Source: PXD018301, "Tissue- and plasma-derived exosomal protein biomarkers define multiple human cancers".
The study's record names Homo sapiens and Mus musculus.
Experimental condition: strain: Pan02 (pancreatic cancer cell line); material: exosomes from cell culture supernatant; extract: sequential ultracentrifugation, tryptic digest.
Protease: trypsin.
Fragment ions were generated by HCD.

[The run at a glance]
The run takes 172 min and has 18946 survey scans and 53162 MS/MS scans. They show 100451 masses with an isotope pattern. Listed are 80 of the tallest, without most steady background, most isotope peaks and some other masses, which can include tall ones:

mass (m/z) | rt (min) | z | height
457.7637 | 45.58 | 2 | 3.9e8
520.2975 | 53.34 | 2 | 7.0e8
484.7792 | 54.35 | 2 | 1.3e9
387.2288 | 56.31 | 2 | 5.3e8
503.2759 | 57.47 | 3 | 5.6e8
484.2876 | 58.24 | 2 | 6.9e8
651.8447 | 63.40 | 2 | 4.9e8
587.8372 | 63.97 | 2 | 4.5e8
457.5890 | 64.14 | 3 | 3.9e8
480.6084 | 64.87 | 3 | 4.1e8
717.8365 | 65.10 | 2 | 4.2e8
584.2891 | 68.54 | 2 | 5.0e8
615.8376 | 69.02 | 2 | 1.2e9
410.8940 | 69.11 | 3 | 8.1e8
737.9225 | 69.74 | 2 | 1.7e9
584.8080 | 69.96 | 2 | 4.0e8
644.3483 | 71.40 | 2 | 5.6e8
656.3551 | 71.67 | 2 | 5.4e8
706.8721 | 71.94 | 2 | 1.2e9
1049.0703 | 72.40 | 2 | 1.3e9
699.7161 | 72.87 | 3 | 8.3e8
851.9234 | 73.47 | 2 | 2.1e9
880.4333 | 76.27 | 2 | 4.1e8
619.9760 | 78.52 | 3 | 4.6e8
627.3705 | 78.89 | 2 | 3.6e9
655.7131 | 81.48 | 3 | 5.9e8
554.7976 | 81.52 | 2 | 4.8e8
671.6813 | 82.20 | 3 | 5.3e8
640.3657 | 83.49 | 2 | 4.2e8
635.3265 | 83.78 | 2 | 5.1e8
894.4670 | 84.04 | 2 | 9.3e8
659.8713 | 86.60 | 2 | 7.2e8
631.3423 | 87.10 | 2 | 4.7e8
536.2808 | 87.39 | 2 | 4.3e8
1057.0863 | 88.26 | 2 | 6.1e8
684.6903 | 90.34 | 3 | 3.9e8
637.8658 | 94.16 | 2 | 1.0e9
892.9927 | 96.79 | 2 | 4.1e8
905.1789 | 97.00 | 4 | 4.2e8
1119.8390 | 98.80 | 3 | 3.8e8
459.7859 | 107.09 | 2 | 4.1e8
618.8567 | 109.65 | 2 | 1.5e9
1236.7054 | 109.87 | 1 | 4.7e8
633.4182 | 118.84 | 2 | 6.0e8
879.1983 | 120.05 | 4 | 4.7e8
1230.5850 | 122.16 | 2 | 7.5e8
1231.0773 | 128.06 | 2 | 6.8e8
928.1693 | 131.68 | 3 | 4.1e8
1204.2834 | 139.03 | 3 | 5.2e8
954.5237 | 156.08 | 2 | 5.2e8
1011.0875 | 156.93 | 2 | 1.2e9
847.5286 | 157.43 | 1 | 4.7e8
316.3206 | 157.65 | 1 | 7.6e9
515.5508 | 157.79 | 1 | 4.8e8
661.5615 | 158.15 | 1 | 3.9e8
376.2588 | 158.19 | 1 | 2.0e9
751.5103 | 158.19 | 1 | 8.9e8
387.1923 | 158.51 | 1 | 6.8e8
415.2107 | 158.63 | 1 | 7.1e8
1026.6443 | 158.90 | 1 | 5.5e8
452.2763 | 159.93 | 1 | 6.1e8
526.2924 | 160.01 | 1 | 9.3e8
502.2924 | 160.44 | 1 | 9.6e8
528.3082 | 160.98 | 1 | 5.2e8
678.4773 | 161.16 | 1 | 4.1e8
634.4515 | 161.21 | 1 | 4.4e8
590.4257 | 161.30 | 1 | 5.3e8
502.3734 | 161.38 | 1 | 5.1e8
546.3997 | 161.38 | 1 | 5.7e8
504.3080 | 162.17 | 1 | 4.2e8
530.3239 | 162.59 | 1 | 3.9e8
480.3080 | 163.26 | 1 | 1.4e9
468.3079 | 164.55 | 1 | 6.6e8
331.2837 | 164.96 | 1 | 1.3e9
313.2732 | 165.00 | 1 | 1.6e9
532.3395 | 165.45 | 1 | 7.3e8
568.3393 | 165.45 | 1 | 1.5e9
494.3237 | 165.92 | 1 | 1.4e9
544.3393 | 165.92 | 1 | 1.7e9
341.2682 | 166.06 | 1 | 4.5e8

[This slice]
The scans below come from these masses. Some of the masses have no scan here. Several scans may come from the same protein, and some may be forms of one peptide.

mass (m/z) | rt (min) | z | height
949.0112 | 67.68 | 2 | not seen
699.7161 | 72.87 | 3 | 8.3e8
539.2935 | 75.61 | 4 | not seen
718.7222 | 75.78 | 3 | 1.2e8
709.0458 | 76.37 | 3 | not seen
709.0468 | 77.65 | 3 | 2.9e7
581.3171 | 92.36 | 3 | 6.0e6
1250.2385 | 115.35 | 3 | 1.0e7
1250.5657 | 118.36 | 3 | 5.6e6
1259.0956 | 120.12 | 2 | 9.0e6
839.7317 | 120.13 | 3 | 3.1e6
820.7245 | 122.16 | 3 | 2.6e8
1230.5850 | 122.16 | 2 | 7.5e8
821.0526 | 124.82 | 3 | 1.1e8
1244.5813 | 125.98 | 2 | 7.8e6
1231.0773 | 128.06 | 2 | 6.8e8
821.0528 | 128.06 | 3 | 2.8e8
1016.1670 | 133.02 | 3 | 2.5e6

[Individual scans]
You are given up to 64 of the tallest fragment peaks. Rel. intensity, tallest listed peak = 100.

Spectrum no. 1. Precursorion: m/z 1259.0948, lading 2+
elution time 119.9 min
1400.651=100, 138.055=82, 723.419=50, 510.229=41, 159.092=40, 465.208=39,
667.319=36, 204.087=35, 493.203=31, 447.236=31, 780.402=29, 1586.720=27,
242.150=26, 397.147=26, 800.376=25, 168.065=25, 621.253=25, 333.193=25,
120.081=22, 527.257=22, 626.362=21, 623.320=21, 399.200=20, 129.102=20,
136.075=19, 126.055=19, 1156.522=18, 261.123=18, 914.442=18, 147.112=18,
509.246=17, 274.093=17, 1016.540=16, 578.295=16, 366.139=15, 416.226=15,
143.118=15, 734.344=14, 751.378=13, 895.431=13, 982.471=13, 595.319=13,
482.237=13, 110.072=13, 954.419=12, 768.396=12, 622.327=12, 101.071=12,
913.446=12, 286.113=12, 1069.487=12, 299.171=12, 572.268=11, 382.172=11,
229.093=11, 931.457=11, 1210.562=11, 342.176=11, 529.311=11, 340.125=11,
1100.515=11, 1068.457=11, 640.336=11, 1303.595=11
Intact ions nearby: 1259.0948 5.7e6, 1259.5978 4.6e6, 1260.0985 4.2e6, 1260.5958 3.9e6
Hits: no confident match

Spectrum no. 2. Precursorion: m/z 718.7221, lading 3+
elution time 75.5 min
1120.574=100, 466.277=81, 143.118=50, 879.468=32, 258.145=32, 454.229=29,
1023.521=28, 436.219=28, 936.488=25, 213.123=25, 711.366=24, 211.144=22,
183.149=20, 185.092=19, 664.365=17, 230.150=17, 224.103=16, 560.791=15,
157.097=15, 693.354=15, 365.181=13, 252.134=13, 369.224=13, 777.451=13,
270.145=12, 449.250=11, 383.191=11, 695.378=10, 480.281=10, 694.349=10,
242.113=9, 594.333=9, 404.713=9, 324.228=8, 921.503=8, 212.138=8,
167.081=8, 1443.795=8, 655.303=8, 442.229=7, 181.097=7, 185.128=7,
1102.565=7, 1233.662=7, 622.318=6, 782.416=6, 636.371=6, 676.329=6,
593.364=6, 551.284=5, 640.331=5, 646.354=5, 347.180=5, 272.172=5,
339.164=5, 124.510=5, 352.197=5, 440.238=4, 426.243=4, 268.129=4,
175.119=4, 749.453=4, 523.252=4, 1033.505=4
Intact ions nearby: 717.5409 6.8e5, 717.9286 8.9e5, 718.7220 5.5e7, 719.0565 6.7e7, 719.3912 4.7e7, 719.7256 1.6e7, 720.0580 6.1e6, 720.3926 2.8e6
Hits: {"[+57.0215]-LSPSPTAPILPSGPSTQPPPR": 0.70}
From: Gag-Pol polyprotein (A0A240FAT1), if the peptide is right
Ion assignments: 143.12 is a(1), 157.10 is int(SP-CO), 167.08 is int(SP-H2O), 175.12 is y(1), 183.15 is int(PI-CO), 185.09 is int(SP), 211.14 is int(PI), 224.10 is int(PSG-H2O), 230.15 is a(2), 242.11 is int(PSG), 252.13 is int(PTA-H2O), 258.15 is b(2), 270.15 is int(PTA), 272.17 is y(2), 324.23 is int(PIL), 339.16 is int(PSGP), 352.20 is y(3)-NH3, 369.22 is y(3), 383.19 is int(PSPT), 440.24 is y(8)^2, 442.23 is b(4), 449.25 is y(4)-NH3, 454.23 is int(PSPTA), 466.28 is y(4), 480.28 is int(PTAPI), 551.28 is int(PSPTAP), 560.79 is y(11)^2, 593.36 is int(PTAPIL), 594.33 is y(5), 622.32 is b(6)-H2O, 640.33 is b(6), 693.35 is b(7)-H2O, 695.38 is y(6), 711.37 is b(7), 782.42 is y(7), 879.47 is y(8), 921.50 is b(9), 936.49 is y(9), 1023.52 is y(10), 1102.57 is y(11)-H2O, 1120.57 is y(11), 1233.66 is y(12), 1443.80 is y(14)

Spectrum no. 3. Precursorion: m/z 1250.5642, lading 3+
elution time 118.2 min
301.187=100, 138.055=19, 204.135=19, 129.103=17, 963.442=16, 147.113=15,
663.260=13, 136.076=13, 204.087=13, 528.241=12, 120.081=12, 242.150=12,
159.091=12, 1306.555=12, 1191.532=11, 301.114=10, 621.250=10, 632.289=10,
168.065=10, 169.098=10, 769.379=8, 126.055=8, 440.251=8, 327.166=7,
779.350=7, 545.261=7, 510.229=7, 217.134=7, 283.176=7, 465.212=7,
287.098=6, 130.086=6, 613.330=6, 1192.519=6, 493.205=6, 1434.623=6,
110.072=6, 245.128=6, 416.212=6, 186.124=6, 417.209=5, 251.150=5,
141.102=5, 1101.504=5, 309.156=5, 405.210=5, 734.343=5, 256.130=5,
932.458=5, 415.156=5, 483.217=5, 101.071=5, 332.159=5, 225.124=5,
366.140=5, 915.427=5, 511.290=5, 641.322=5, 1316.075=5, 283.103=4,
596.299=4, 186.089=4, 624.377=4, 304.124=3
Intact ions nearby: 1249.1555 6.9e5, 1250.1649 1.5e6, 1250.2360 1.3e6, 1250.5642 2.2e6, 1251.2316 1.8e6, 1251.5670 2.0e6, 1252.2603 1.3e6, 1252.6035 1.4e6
Hits: {"LGGN[+0.9840]GQLQYWPFSSSDLYNWKNNNPSFSEDPGK picked at isotope +2": 0.85, "LGGNGQ[+0.9840]LQYWPFSSSDLYNWKNNNPSFSEDPGK picked at isotope +2": 0.05}
From: Gag-Pol polyprotein (A0A240FAT1)
Ion assignments under the best match: 101.07 is Imm-Q, 120.08 is Imm-F, 129.10 is y(1)-H2O, 130.09 is y(1)-NH3, 136.08 is Imm-Y, 147.11 is y(1), 159.09 is Imm-W, 186.09 is int(GQ), 186.12 is y(2)-H2O, 204.14 is y(2), 217.13 is int(PF-CO), 242.15 is int(QL), 245.13 is int(PF), 283.18 is y(3)-H2O, 287.10 is int(GGN[+0.9840]G), 301.11 is int(N[+0.9840]GQ), 301.19 is y(3), 332.16 is int(PFS), 405.21 is int(LQY), 416.21 is y(4), 510.23 is b(6)-H2O, 528.24 is b(6), 545.26 is y(5), 613.33 is a(7), 621.25 is int(PFSSSD), 632.29 is y(6), 641.32 is b(7), 663.26 is int(PSFSED), 769.38 is b(8), 779.35 is y(7), 915.43 is b(9)-NH3, 932.46 is b(9), 963.44 is y(9), 1101.50 is b(10)-NH3, 1191.53 is y(11)

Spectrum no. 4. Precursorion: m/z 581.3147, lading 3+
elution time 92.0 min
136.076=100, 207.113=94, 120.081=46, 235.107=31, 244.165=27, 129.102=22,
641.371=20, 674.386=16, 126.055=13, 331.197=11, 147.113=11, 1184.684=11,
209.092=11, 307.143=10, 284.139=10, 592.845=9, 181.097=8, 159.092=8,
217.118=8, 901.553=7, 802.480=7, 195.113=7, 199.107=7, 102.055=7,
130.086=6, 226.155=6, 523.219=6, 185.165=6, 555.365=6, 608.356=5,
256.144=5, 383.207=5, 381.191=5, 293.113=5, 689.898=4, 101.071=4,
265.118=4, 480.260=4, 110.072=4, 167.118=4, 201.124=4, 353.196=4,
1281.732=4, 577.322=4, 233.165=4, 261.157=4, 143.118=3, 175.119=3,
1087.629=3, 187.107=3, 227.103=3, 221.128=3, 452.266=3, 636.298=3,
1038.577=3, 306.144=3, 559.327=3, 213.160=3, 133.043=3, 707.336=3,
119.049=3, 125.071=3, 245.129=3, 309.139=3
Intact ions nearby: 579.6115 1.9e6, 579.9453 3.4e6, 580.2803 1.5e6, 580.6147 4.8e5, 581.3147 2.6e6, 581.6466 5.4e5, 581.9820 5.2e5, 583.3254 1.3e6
Hits: {"AYEPPPWVKPFVSPK": 0.99}
From: Gag-Pol polyprotein (A0A240FAT1)
Ion assignments: 102.06 is Imm-E, 120.08 is Imm-F, 129.10 is y(1)-H2O, 130.09 is y(1)-NH3, 136.08 is Imm-Y, 147.11 is y(1), 159.09 is Imm-W, 167.12 is int(PP-CO), 187.11 is int(VS), 195.11 is int(PP), 199.11 is int(EP-CO), 207.11 is a(2), 209.09 is int(EP-H2O), 226.16 is y(2)-H2O, 227.10 is int(EP), 235.11 is b(2), 244.17 is y(2), 245.13 is int(PF), 256.14 is int(PW-CO), 265.12 is int(YE-CO), 284.14 is int(PW), 293.11 is int(YE), 331.20 is y(3), 381.19 is int(PPW), 383.21 is int(PWV), 480.26 is int(PPWV), 559.33 is y(5)-H2O, 592.85 is y(10)^2, 608.36 is int(PPWVK), 641.37 is y(11)^2, 674.39 is y(6), 689.90 is y(12)^2, 802.48 is y(7), 901.55 is y(8), 1087.63 is y(9), 1184.68 is y(10), 1281.73 is y(11)

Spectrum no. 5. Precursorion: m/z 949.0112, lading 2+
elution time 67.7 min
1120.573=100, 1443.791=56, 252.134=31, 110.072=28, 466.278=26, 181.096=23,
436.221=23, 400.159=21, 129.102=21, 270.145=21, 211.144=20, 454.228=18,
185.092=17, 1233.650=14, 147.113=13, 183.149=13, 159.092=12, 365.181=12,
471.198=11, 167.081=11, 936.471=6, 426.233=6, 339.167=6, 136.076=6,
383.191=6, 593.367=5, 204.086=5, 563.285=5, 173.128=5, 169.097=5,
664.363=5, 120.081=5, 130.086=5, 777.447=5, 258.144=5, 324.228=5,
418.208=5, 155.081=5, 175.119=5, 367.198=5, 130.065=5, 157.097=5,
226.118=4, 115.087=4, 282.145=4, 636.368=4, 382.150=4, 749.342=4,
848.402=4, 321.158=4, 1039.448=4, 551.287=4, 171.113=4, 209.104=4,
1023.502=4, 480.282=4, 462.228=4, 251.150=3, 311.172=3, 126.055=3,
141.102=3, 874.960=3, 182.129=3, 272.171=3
Hits: {"PSPTAPILPSGPSTQPPPR": 0.99}
From: Gag-Pol polyprotein (A0A240FAT1)
Ion assignments: 141.10 is int(AP-CO), 155.08 is int(GP), 157.10 is a(2), 167.08 is b(2)-H2O, 169.10 is int(AP), 175.12 is y(1), 183.15 is int(PI-CO), 185.09 is b(2), 211.14 is int(PI), 226.12 is int(QP), 252.13 is int(PTA-H2O), 270.15 is int(PTA), 272.17 is y(2), 282.15 is b(3), 324.23 is int(PIL), 339.17 is int(PSGP), 365.18 is b(4)-H2O, 367.20 is int(PTAP), 383.19 is b(4), 426.23 is a(5), 436.22 is b(5)-H2O, 454.23 is b(5), 466.28 is y(4), 480.28 is int(PTAPI), 551.29 is b(6), 593.37 is int(PTAPIL), 636.37 is a(7), 664.36 is b(7), 777.45 is b(8), 1120.57 is y(11), 1233.65 is y(12), 1443.79 is y(14)

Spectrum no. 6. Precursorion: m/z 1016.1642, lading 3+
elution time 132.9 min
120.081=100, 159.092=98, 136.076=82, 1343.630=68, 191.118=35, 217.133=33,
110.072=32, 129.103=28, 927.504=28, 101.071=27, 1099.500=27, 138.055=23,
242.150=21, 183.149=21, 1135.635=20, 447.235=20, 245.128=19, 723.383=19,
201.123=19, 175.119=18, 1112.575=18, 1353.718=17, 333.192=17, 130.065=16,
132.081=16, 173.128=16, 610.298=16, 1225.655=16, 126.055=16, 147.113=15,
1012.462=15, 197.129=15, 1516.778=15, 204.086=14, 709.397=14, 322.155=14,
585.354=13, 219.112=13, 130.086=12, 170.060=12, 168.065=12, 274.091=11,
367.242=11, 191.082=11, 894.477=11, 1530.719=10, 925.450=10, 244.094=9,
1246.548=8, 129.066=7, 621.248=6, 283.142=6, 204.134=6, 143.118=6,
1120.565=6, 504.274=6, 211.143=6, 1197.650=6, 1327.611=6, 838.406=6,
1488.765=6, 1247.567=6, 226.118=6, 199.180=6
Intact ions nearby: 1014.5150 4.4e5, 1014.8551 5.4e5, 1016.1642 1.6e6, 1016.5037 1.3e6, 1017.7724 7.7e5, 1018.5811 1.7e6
Hits: {"AFPLRLGGN[+0.9840]GQLQYWPFSSSDLYNWK picked at isotope +1": 0.90}
From: Gag-Pol polyprotein (A0A240FAT1)
Ion assignments: 101.07 is Imm-Q, 120.08 is Imm-F, 129.10 is y(1)-H2O, 130.09 is y(1)-NH3, 136.08 is Imm-Y, 147.11 is y(1), 159.09 is Imm-W, 183.15 is int(PL-CO), 191.12 is a(2), 211.14 is int(PL), 217.13 is int(FP-CO), 219.11 is b(2), 242.15 is int(QL), 245.13 is int(FP), 333.19 is y(2), 367.24 is int(PLR), 447.24 is y(3), 585.35 is b(5), 610.30 is y(4), 621.25 is int(PFSSSD), 723.38 is y(5), 838.41 is y(6), 925.45 is y(7), 927.50 is b(9), 1012.46 is y(8), 1099.50 is y(9), 1112.58 is b(11), 1225.66 is b(12), 1343.63 is y(11), 1353.72 is b(13), 1516.78 is b(14)

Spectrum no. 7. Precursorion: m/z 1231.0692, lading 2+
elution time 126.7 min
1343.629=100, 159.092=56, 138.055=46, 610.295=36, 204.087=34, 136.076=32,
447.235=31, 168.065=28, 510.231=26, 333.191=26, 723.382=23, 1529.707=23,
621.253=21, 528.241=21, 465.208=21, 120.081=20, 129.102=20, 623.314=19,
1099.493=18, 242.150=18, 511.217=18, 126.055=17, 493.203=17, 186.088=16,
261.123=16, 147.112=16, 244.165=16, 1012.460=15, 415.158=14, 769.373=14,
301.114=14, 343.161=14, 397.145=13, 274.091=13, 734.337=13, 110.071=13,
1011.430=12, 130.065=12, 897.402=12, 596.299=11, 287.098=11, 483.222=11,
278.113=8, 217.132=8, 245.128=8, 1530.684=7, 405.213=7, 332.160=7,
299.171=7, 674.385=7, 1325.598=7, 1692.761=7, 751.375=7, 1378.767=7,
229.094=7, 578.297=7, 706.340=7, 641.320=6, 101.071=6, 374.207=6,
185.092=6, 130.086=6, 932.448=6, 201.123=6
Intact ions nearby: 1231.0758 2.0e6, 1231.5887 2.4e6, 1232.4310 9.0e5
Hits: {"LGGN[+0.9840]GQLQYWPFSSSDLYNWK": 0.99}
From: Gag-Pol polyprotein (A0A240FAT1)
Ion assignments: 101.07 is Imm-Q, 120.08 is Imm-F, 129.10 is y(1)-H2O, 130.09 is y(1)-NH3, 136.08 is Imm-Y, 147.11 is y(1), 159.09 is Imm-W, 186.09 is int(GQ), 217.13 is int(PF-CO), 242.15 is int(QL), 245.13 is int(PF), 278.11 is int(YN), 287.10 is int(GGN[+0.9840]G), 299.17 is int(GQL), 301.11 is int(N[+0.9840]GQ), 332.16 is int(PFS), 333.19 is y(2), 343.16 is b(4), 405.21 is int(LQY), 447.24 is y(3), 510.23 is b(6)-H2O, 511.22 is b(6)-NH3, 528.24 is b(6), 610.30 is y(4), 621.25 is int(PFSSSD), 623.31 is b(7)-H2O, 641.32 is b(7), 723.38 is y(5), 751.38 is b(8)-H2O, 769.37 is b(8), 932.45 is b(9), 1012.46 is y(8), 1099.49 is y(9), 1325.60 is y(11)-H2O, 1343.63 is y(11), 1529.71 is y(12), 1692.76 is y(13)

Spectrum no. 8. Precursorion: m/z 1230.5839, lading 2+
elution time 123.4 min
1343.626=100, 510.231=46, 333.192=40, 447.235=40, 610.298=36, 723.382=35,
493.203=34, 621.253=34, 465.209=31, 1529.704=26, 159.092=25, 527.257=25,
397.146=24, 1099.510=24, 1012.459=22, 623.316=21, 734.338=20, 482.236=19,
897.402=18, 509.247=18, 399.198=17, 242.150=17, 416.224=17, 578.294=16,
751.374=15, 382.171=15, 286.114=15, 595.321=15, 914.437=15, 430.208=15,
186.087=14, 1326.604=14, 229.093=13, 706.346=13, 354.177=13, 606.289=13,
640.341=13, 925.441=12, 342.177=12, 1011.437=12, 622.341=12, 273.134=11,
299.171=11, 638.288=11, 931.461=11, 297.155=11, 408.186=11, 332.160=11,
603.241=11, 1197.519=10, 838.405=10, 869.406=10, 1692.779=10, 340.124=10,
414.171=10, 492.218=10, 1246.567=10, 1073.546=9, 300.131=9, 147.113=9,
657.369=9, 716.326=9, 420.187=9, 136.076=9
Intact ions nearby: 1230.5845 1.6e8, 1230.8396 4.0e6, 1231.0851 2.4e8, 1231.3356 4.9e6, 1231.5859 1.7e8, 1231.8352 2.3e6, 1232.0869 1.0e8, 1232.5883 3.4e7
Against scan 7, the neutral mass is about 0.97 Da lighter. The peaks in common include that scan's y(2), y(3), y(4), y(5), y(9), y(11), y(12) and y(13). Shifted by that mass: that scan's b(6) to 527.26, b(7) to 640.34, b(9) to 931.46.
Hits: {"LGGNGQLQYWPFSSSDLYNWK": 0.99}
From: Gag-Pol polyprotein (A0A240FAT1)
Ion assignments: 136.08 is Imm-Y, 147.11 is y(1), 159.09 is Imm-W, 186.09 is int(GQ), 229.09 is int(GGN), 242.15 is int(QL), 286.11 is int(GGNG), 299.17 is int(GQL), 300.13 is int(NGQ), 332.16 is int(PFS), 333.19 is y(2), 342.18 is b(4), 382.17 is b(5)-NH3, 399.20 is b(5), 430.21 is y(3)-NH3, 447.24 is y(3), 509.25 is b(6)-H2O, 510.23 is b(6)-NH3, 527.26 is b(6), 610.30 is y(4), 621.25 is int(PFSSSD), 623.32 is b(7)-NH3, 640.34 is b(7), 723.38 is y(5), 751.37 is b(8)-NH3, 838.41 is y(6), 914.44 is b(9)-NH3, 925.44 is y(7), 931.46 is b(9), 1099.51 is y(9), 1246.57 is y(10), 1326.60 is y(11)-NH3, 1343.63 is y(11), 1529.70 is y(12), 1692.78 is y(13)

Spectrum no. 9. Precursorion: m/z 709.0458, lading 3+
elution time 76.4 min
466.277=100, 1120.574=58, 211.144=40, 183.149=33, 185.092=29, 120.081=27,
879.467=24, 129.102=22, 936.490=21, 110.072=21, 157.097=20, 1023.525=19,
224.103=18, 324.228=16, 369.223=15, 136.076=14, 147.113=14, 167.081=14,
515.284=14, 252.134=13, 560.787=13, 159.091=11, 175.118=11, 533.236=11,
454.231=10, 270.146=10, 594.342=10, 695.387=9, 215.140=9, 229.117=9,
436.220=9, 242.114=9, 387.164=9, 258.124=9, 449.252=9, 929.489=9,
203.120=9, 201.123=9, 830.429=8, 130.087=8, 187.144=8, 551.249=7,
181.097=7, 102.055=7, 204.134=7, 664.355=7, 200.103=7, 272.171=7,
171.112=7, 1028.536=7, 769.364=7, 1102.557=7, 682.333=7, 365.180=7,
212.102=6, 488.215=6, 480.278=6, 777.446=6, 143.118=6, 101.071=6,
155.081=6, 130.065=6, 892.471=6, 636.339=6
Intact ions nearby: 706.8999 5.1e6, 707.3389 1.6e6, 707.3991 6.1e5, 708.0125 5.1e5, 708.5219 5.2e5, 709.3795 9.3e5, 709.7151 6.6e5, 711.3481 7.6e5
Hits: {"[+27.9949]-LSPSPTAPILPSGPSTQPPPR": 0.35, "LSPS[+27.9949]PTAPILPSGPSTQPPPR": 0.20, "LS[+27.9949]PSPTAPILPSGPSTQPPPR": 0.20, "LSPSPT[+27.9949]APILPSGPSTQPPPR": 0.05}
Too few site-determining ions to place the modification firmly.
From: Gag-Pol polyprotein (A0A240FAT1)
Ion assignments under the best match: 101.07 is Imm-Q, 175.12 is y(1), 201.12 is a(2), 224.10 is int(PSG-H2O), 229.12 is b(2), 242.11 is int(PSG), 252.13 is int(PTA-H2O), 270.15 is int(PTA), 272.17 is y(2), 324.23 is int(PIL), 369.22 is y(3), 449.25 is y(4)-NH3, 454.23 is int(PSPTA), 466.28 is y(4), 480.28 is int(PTAPI), 560.79 is y(11)^2, 594.34 is y(5), 682.33 is b(7), 695.39 is y(6), 879.47 is y(8), 892.47 is b(9), 936.49 is y(9), 1023.53 is y(10), 1102.56 is y(11)-H2O, 1120.57 is y(11)

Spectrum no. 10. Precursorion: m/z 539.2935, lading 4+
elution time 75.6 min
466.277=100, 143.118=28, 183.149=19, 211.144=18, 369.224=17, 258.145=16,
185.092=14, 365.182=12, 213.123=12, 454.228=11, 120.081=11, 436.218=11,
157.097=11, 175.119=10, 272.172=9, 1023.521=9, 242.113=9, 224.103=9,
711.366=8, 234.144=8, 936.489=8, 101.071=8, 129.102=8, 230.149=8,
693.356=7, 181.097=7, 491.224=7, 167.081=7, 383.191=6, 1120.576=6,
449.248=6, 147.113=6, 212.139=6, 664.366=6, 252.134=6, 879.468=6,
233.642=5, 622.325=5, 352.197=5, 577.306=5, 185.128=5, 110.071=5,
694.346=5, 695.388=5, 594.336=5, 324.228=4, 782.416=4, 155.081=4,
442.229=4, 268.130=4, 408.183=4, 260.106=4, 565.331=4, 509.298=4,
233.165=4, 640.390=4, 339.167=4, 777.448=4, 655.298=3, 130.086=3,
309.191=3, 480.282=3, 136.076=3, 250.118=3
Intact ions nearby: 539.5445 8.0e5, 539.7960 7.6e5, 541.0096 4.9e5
Against scan 5, the neutral mass is about 257.14 Da heavier. Shared peaks include that scan's y(1), y(2), y(4) and y(11). Shifted by that mass: scan 5's b(2) to 442.23 (b(4) here), b(5) to 711.37 (b(7) here).
Hits: {"[+57.0215]-LSPSPTAPILPSGPSTQPPPR": 0.70}
From: Gag-Pol polyprotein (A0A240FAT1), if the peptide is right
Ion assignments: 101.07 is Imm-Q, 143.12 is a(1), 155.08 is int(GP), 157.10 is int(SP-CO), 167.08 is int(SP-H2O), 175.12 is y(1), 183.15 is int(PI-CO), 185.09 is int(SP), 211.14 is int(PI), 224.10 is int(PSG-H2O), 230.15 is a(2), 233.64 is y(4)^2, 242.11 is int(PSG), 258.15 is b(2), 272.17 is y(2), 324.23 is int(PIL), 339.17 is int(PSGP), 352.20 is y(3)-NH3, 369.22 is y(3), 383.19 is int(PSPT), 442.23 is b(4), 449.25 is y(4)-NH3, 454.23 is int(PSPTA), 466.28 is y(4), 480.28 is int(PTAPI), 565.33 is int(PILPSG), 577.31 is y(5)-NH3, 594.34 is y(5), 622.33 is b(6)-H2O, 693.36 is b(7)-H2O, 695.39 is y(6), 711.37 is b(7), 782.42 is y(7), 879.47 is y(8), 936.49 is y(9), 1023.52 is y(10), 1120.58 is y(11)

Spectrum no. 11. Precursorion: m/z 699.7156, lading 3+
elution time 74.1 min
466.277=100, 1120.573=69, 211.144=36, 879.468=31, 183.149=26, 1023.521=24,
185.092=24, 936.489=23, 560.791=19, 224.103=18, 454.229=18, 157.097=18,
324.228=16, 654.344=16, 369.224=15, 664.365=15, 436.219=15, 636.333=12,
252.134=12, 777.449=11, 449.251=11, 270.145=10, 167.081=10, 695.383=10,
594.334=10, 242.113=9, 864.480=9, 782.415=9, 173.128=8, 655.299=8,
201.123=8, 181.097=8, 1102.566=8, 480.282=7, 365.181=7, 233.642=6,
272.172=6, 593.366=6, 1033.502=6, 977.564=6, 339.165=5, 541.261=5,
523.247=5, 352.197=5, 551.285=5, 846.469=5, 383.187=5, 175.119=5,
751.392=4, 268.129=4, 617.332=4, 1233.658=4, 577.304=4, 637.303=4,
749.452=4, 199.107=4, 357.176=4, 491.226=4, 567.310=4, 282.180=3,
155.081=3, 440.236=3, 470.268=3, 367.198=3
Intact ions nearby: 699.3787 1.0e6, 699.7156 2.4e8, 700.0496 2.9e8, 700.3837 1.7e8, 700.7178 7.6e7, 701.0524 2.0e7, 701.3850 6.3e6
Against scan 5, the neutral mass is about 200.12 Da heavier. Recurring here: scan 5's y(1), y(2), y(4), y(11) and y(12). Moved by the same mass: scan 5's b(5) to 654.34 (b(7) here), b(6) to 751.39 (b(8) here), b(7) to 864.48 (b(9) here), b(8) to 977.56 (b(10) here).
Hits: {"LSPSPTAPILPSGPSTQPPPR": 0.99}
From: Gag-Pol polyprotein (A0A240FAT1)
Ion assignments: 155.08 is int(GP), 157.10 is int(SP-CO), 167.08 is int(SP-H2O), 173.13 is a(2), 175.12 is y(1), 181.10 is int(PT-H2O), 183.15 is int(PI-CO), 185.09 is int(SP), 199.11 is int(PT), 201.12 is b(2), 211.14 is int(PI), 224.10 is int(PSG-H2O), 233.64 is y(4)^2, 242.11 is int(PSG), 252.13 is int(PTA-H2O), 270.15 is int(PTA), 272.17 is y(2), 282.18 is int(API), 324.23 is int(PIL), 339.17 is int(PSGP), 352.20 is y(3)-NH3, 357.18 is int(SPTA), 367.20 is b(4)-H2O, 369.22 is y(3), 440.24 is y(8)^2, 449.25 is y(4)-NH3, 454.23 is int(PSPTA), 466.28 is y(4), 480.28 is int(PTAPI), 551.29 is int(PSPTAP), 560.79 is y(11)^2, 577.30 is y(5)-NH3, 593.37 is int(PTAPIL), 594.33 is y(5), 617.33 is y(12)^2, 636.33 is b(7)-H2O, 654.34 is b(7), 695.38 is y(6), 751.39 is b(8), 782.42 is y(7), 846.47 is b(9)-H2O, 864.48 is b(9), 879.47 is y(8), 936.49 is y(9), 977.56 is b(10), 1023.52 is y(10), 1102.57 is y(11)-H2O, 1120.57 is y(11), 1233.66 is y(12)

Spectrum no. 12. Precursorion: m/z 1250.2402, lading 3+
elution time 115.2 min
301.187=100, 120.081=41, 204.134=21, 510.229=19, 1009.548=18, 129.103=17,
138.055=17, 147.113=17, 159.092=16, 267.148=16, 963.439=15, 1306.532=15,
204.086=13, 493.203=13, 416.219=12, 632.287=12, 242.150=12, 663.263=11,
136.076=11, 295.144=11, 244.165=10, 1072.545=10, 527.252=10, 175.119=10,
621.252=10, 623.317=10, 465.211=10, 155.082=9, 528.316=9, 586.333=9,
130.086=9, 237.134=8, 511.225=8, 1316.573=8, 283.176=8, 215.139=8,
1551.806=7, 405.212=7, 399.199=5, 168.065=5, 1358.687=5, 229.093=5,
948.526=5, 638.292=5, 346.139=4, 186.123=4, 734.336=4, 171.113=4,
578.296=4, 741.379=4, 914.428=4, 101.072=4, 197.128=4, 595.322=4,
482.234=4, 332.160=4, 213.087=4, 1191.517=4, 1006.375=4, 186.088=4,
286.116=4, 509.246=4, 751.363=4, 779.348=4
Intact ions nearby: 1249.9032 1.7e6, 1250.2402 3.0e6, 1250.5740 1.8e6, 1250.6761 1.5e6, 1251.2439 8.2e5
Hits: {"LGGNGQLQYWPFSSSDLYNWKN[+0.9840]NNPSFSEDPGK picked at isotope +1": 0.55, "LGGNGQLQYWPFSSSDLYNWKNNNPSFSEDPGK picked at isotope +2": 0.10, "LGGNGQLQYWPFSSSDLYNWKNNN[+0.9840]PSFSEDPGK picked at isotope +1": 0.10, "LGGNGQLQYWPFSSSDLYNWKNN[+0.9840]NPSFSEDPGK picked at isotope +1": 0.05}
Either deamidation, or the instrument picked a heavier isotope.
From: Gag-Pol polyprotein (A0A240FAT1), if the peptide is right
Ion assignments under the best match: 101.07 is Imm-Q, 120.08 is Imm-F, 129.10 is y(1)-H2O, 130.09 is y(1)-NH3, 136.08 is Imm-Y, 147.11 is y(1), 155.08 is int(PG), 159.09 is Imm-W, 171.11 is b(2), 186.09 is int(GQ), 186.12 is y(2)-H2O, 204.13 is y(2), 213.09 is int(DP), 229.09 is int(NN), 242.15 is int(QL), 283.18 is y(3)-H2O, 286.12 is int(GGNG), 301.19 is y(3), 332.16 is int(PFS), 399.20 is b(5), 405.21 is int(LQY), 416.22 is y(4), 509.25 is b(6)-H2O, 510.23 is b(6)-NH3, 527.25 is b(6), 621.25 is int(PFSSSD), 623.32 is b(7)-NH3, 632.29 is y(6), 663.26 is int(PSFSED), 751.36 is b(8)-NH3, 779.35 is y(7), 914.43 is b(9)-NH3, 963.44 is y(9), 1191.52 is y(11)

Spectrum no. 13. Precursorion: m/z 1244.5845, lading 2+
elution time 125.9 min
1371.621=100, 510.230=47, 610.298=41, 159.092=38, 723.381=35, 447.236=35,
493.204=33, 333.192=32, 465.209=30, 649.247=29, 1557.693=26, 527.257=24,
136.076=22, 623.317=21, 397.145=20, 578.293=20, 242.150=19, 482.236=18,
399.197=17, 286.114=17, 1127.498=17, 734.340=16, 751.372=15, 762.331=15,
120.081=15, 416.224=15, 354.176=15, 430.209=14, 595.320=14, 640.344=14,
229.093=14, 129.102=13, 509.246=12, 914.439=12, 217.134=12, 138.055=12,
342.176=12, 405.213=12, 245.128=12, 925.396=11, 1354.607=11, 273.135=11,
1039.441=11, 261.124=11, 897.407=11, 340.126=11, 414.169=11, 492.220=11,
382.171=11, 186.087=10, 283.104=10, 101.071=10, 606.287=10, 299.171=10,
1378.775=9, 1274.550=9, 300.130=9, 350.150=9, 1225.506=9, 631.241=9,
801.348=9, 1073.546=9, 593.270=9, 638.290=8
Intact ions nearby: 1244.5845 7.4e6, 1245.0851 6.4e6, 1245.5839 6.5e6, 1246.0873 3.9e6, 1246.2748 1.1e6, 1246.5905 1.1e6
Hits: {"LGGNGQLQYWPFSS[+27.9949]SDLYNWK": 0.30, "LGGNGQLQYWPFS[+27.9949]SSDLYNWK": 0.30, "LGGNGQLQYWPFSSS[+27.9949]DLYNWK": 0.30}
Too few site-determining ions to place the modification firmly.
From: Gag-Pol polyprotein (A0A240FAT1)
Ion assignments under the best match: 101.07 is Imm-Q, 120.08 is Imm-F, 129.10 is y(1)-H2O, 136.08 is Imm-Y, 159.09 is Imm-W, 186.09 is int(GQ), 217.13 is int(PF-CO), 229.09 is int(GGN), 242.15 is int(QL), 245.13 is int(PF), 286.11 is int(GGNG), 299.17 is int(GQL), 300.13 is int(NGQ), 333.19 is y(2), 342.18 is b(4), 350.15 is int(YW), 382.17 is b(5)-NH3, 399.20 is b(5), 405.21 is int(LQY), 430.21 is y(3)-NH3, 447.24 is y(3), 509.25 is b(6)-H2O, 510.23 is b(6)-NH3, 527.26 is b(6), 593.27 is y(4)-NH3, 610.30 is y(4), 623.32 is b(7)-NH3, 640.34 is b(7), 649.25 is int(PFSS[+27.9949]SD), 723.38 is y(5), 751.37 is b(8)-NH3, 914.44 is b(9)-NH3, 1127.50 is y(9), 1354.61 is y(11)-NH3, 1371.62 is y(11), 1557.69 is y(12)

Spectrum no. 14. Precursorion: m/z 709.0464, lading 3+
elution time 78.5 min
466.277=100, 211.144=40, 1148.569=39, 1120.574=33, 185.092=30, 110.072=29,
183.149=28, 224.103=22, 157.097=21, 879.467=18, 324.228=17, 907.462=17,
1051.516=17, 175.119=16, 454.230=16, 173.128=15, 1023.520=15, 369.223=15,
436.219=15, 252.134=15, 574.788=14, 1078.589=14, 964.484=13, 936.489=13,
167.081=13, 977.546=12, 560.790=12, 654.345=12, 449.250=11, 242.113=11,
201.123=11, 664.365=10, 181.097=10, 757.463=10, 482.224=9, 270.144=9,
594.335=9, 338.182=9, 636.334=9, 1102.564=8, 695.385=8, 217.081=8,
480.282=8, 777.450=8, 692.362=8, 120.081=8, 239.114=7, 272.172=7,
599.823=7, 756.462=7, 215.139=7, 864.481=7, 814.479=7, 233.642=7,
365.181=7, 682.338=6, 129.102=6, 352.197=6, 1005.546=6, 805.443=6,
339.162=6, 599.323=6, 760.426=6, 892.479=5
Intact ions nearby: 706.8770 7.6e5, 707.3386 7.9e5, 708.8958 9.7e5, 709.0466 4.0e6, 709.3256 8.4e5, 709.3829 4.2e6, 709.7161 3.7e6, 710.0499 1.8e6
Relative to scan 11, the neutral mass is about 27.99 Da heavier. The peaks in common include scan 11's b(9), y(1), y(2), y(3), y(4), y(4)^2, y(5) and y(6). Moved by the same mass, divided by the ion's charge: that scan's y(8) to 907.46, y(8)^2 to 454.23, y(9) to 964.48, y(10) to 1051.52, y(11) to 1148.57.
Hits: {"LSPSPTAPILPSGPS[+27.9949]TQPPPR": 0.65, "LSPSPTAPILPS[+27.9949]GPSTQPPPR": 0.15}
Too few site-determining ions to place the modification firmly.
From: Gag-Pol polyprotein (A0A240FAT1), if the peptide is right
Ion assignments under the best match: 173.13 is a(2), 175.12 is y(1), 201.12 is b(2), 224.10 is int(PSG-H2O), 233.64 is y(4)^2, 242.11 is int(PSG), 252.13 is int(PTA-H2O), 270.14 is int(PTA), 272.17 is y(2), 324.23 is int(PIL), 352.20 is y(3)-NH3, 369.22 is y(3), 449.25 is y(4)-NH3, 454.23 is y(8)^2, 466.28 is y(4), 480.28 is int(PTAPI), 574.79 is y(11)^2, 594.34 is y(5), 636.33 is b(7)-H2O, 654.35 is b(7), 695.39 is y(6), 864.48 is b(9), 907.46 is y(8), 964.48 is y(9), 1051.52 is y(10), 1148.57 is y(11)

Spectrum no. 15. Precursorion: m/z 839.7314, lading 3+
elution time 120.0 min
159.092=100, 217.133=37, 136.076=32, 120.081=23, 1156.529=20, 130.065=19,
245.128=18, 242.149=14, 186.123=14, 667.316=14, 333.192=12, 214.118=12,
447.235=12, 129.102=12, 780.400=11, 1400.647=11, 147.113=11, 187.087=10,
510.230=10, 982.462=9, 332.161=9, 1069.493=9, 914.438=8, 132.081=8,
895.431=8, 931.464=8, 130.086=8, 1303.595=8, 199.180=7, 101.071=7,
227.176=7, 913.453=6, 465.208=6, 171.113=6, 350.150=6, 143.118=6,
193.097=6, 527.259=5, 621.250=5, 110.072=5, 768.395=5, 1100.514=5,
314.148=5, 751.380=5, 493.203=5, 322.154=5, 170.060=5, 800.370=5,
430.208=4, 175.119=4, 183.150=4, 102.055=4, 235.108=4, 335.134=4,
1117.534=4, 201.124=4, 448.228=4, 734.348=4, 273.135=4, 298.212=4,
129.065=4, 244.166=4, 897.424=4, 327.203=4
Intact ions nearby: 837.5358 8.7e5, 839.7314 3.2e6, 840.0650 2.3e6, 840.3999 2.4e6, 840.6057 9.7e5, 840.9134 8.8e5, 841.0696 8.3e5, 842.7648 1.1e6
Hits: unidentified

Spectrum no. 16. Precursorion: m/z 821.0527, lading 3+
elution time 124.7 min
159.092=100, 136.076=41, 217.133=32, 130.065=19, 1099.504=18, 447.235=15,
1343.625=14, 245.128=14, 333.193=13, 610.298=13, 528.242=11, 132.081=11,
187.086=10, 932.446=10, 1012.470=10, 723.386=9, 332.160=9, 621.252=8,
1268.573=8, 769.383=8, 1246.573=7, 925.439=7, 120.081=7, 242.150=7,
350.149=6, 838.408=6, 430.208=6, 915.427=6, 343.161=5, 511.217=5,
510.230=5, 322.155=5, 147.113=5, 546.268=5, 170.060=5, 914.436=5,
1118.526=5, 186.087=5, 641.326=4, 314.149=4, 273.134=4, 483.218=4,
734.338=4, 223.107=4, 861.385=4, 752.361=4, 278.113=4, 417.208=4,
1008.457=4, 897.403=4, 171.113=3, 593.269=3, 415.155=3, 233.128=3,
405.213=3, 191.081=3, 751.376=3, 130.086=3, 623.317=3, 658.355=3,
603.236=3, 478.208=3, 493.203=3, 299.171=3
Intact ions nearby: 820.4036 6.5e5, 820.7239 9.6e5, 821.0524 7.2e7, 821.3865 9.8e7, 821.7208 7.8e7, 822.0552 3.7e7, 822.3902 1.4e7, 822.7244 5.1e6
The same neutral mass as scan 7, in a different charge state, but 2 min earlier. The peaks in common include that scan's y(1), y(2), y(3), y(4), y(5), y(8), y(9) and y(11).
Hits: {"LGGN[+0.9840]GQLQYWPFSSSDLYNWK": 0.95}
From: Gag-Pol polyprotein (A0A240FAT1)
Ion assignments: 120.08 is Imm-F, 130.09 is y(1)-NH3, 136.08 is Imm-Y, 147.11 is y(1), 159.09 is Imm-W, 171.11 is b(2), 186.09 is int(GQ), 217.13 is int(PF-CO), 242.15 is int(QL), 245.13 is int(PF), 278.11 is int(YN), 299.17 is int(GQL), 314.15 is int(PFS-H2O), 322.16 is int(YW-CO), 332.16 is int(PFS), 333.19 is y(2), 343.16 is b(4), 350.15 is int(YW), 405.21 is int(LQY), 430.21 is y(3)-NH3, 447.24 is y(3), 478.21 is int(QYW), 510.23 is b(6)-H2O, 511.22 is b(6)-NH3, 528.24 is b(6), 593.27 is y(4)-NH3, 610.30 is y(4), 621.25 is int(PFSSSD), 623.32 is b(7)-H2O, 641.33 is b(7), 723.39 is y(5), 751.38 is b(8)-H2O, 752.36 is b(8)-NH3, 769.38 is b(8), 838.41 is y(6), 914.44 is b(9)-H2O, 915.43 is b(9)-NH3, 925.44 is y(7), 932.45 is b(9), 1012.47 is y(8), 1099.50 is y(9), 1118.53 is b(10), 1246.57 is y(10), 1343.63 is y(11)

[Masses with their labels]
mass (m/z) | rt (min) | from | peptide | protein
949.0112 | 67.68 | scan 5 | PSPTAPILPSGPSTQPPPR | Gag-Pol polyprotein (A0A240FAT1)
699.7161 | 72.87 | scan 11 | LSPSPTAPILPSGPSTQPPPR | Gag-Pol polyprotein (A0A240FAT1)
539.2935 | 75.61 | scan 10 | [+57.0215]-LSPSPTAPILPSGPSTQPPPR (uncertain) | Gag-Pol polyprotein (A0A240FAT1), if the peptide is right
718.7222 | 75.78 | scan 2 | [+57.0215]-LSPSPTAPILPSGPSTQPPPR (uncertain) | Gag-Pol polyprotein (A0A240FAT1), if the peptide is right
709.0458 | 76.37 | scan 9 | [+27.9949]-LSPSPTAPILPSGPSTQPPPR (site uncertain) | Gag-Pol polyprotein (A0A240FAT1)
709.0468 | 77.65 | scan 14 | LSPSPTAPILPSGPS[+27.9949]TQPPPR (uncertain) | Gag-Pol polyprotein (A0A240FAT1), if the peptide is right
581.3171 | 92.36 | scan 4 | AYEPPPWVKPFVSPK | Gag-Pol polyprotein (A0A240FAT1)
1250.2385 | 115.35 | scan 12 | LGGNGQLQYWPFSSSDLYNWKN[+0.9840]NNPSFSEDPGK picked at isotope +1 (uncertain) | Gag-Pol polyprotein (A0A240FAT1), if the peptide is right
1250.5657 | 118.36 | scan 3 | LGGN[+0.9840]GQLQYWPFSSSDLYNWKNNNPSFSEDPGK picked at isotope +2 | Gag-Pol polyprotein (A0A240FAT1)
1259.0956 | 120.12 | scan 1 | unlabelled | -
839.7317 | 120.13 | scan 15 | unlabelled | -
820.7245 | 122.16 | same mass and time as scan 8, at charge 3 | LGGNGQLQYWPFSSSDLYNWK | Gag-Pol polyprotein (A0A240FAT1)
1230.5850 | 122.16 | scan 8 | LGGNGQLQYWPFSSSDLYNWK | Gag-Pol polyprotein (A0A240FAT1)
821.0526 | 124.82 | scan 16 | LGGN[+0.9840]GQLQYWPFSSSDLYNWK | Gag-Pol polyprotein (A0A240FAT1)
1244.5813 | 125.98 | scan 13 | LGGNGQLQYWPFSS[+27.9949]SDLYNWK (site uncertain) | Gag-Pol polyprotein (A0A240FAT1)
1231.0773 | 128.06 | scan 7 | LGGN[+0.9840]GQLQYWPFSSSDLYNWK | Gag-Pol polyprotein (A0A240FAT1)
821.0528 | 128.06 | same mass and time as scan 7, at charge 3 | LGGN[+0.9840]GQLQYWPFSSSDLYNWK | Gag-Pol polyprotein (A0A240FAT1)
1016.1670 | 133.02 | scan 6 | AFPLRLGGN[+0.9840]GQLQYWPFSSSDLYNWK picked at isotope +1 | Gag-Pol polyprotein (A0A240FAT1)

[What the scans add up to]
- Scans 3, 4, 5, 6, 7, 8, 9, 11, 13 and 16: 6 peptides of Gag-Pol polyprotein (A0A240FAT1). These scans cover residues 90-125 and 213-250 of its 1734 residues. Scans 2, 10, 12 and 14 may belong here too.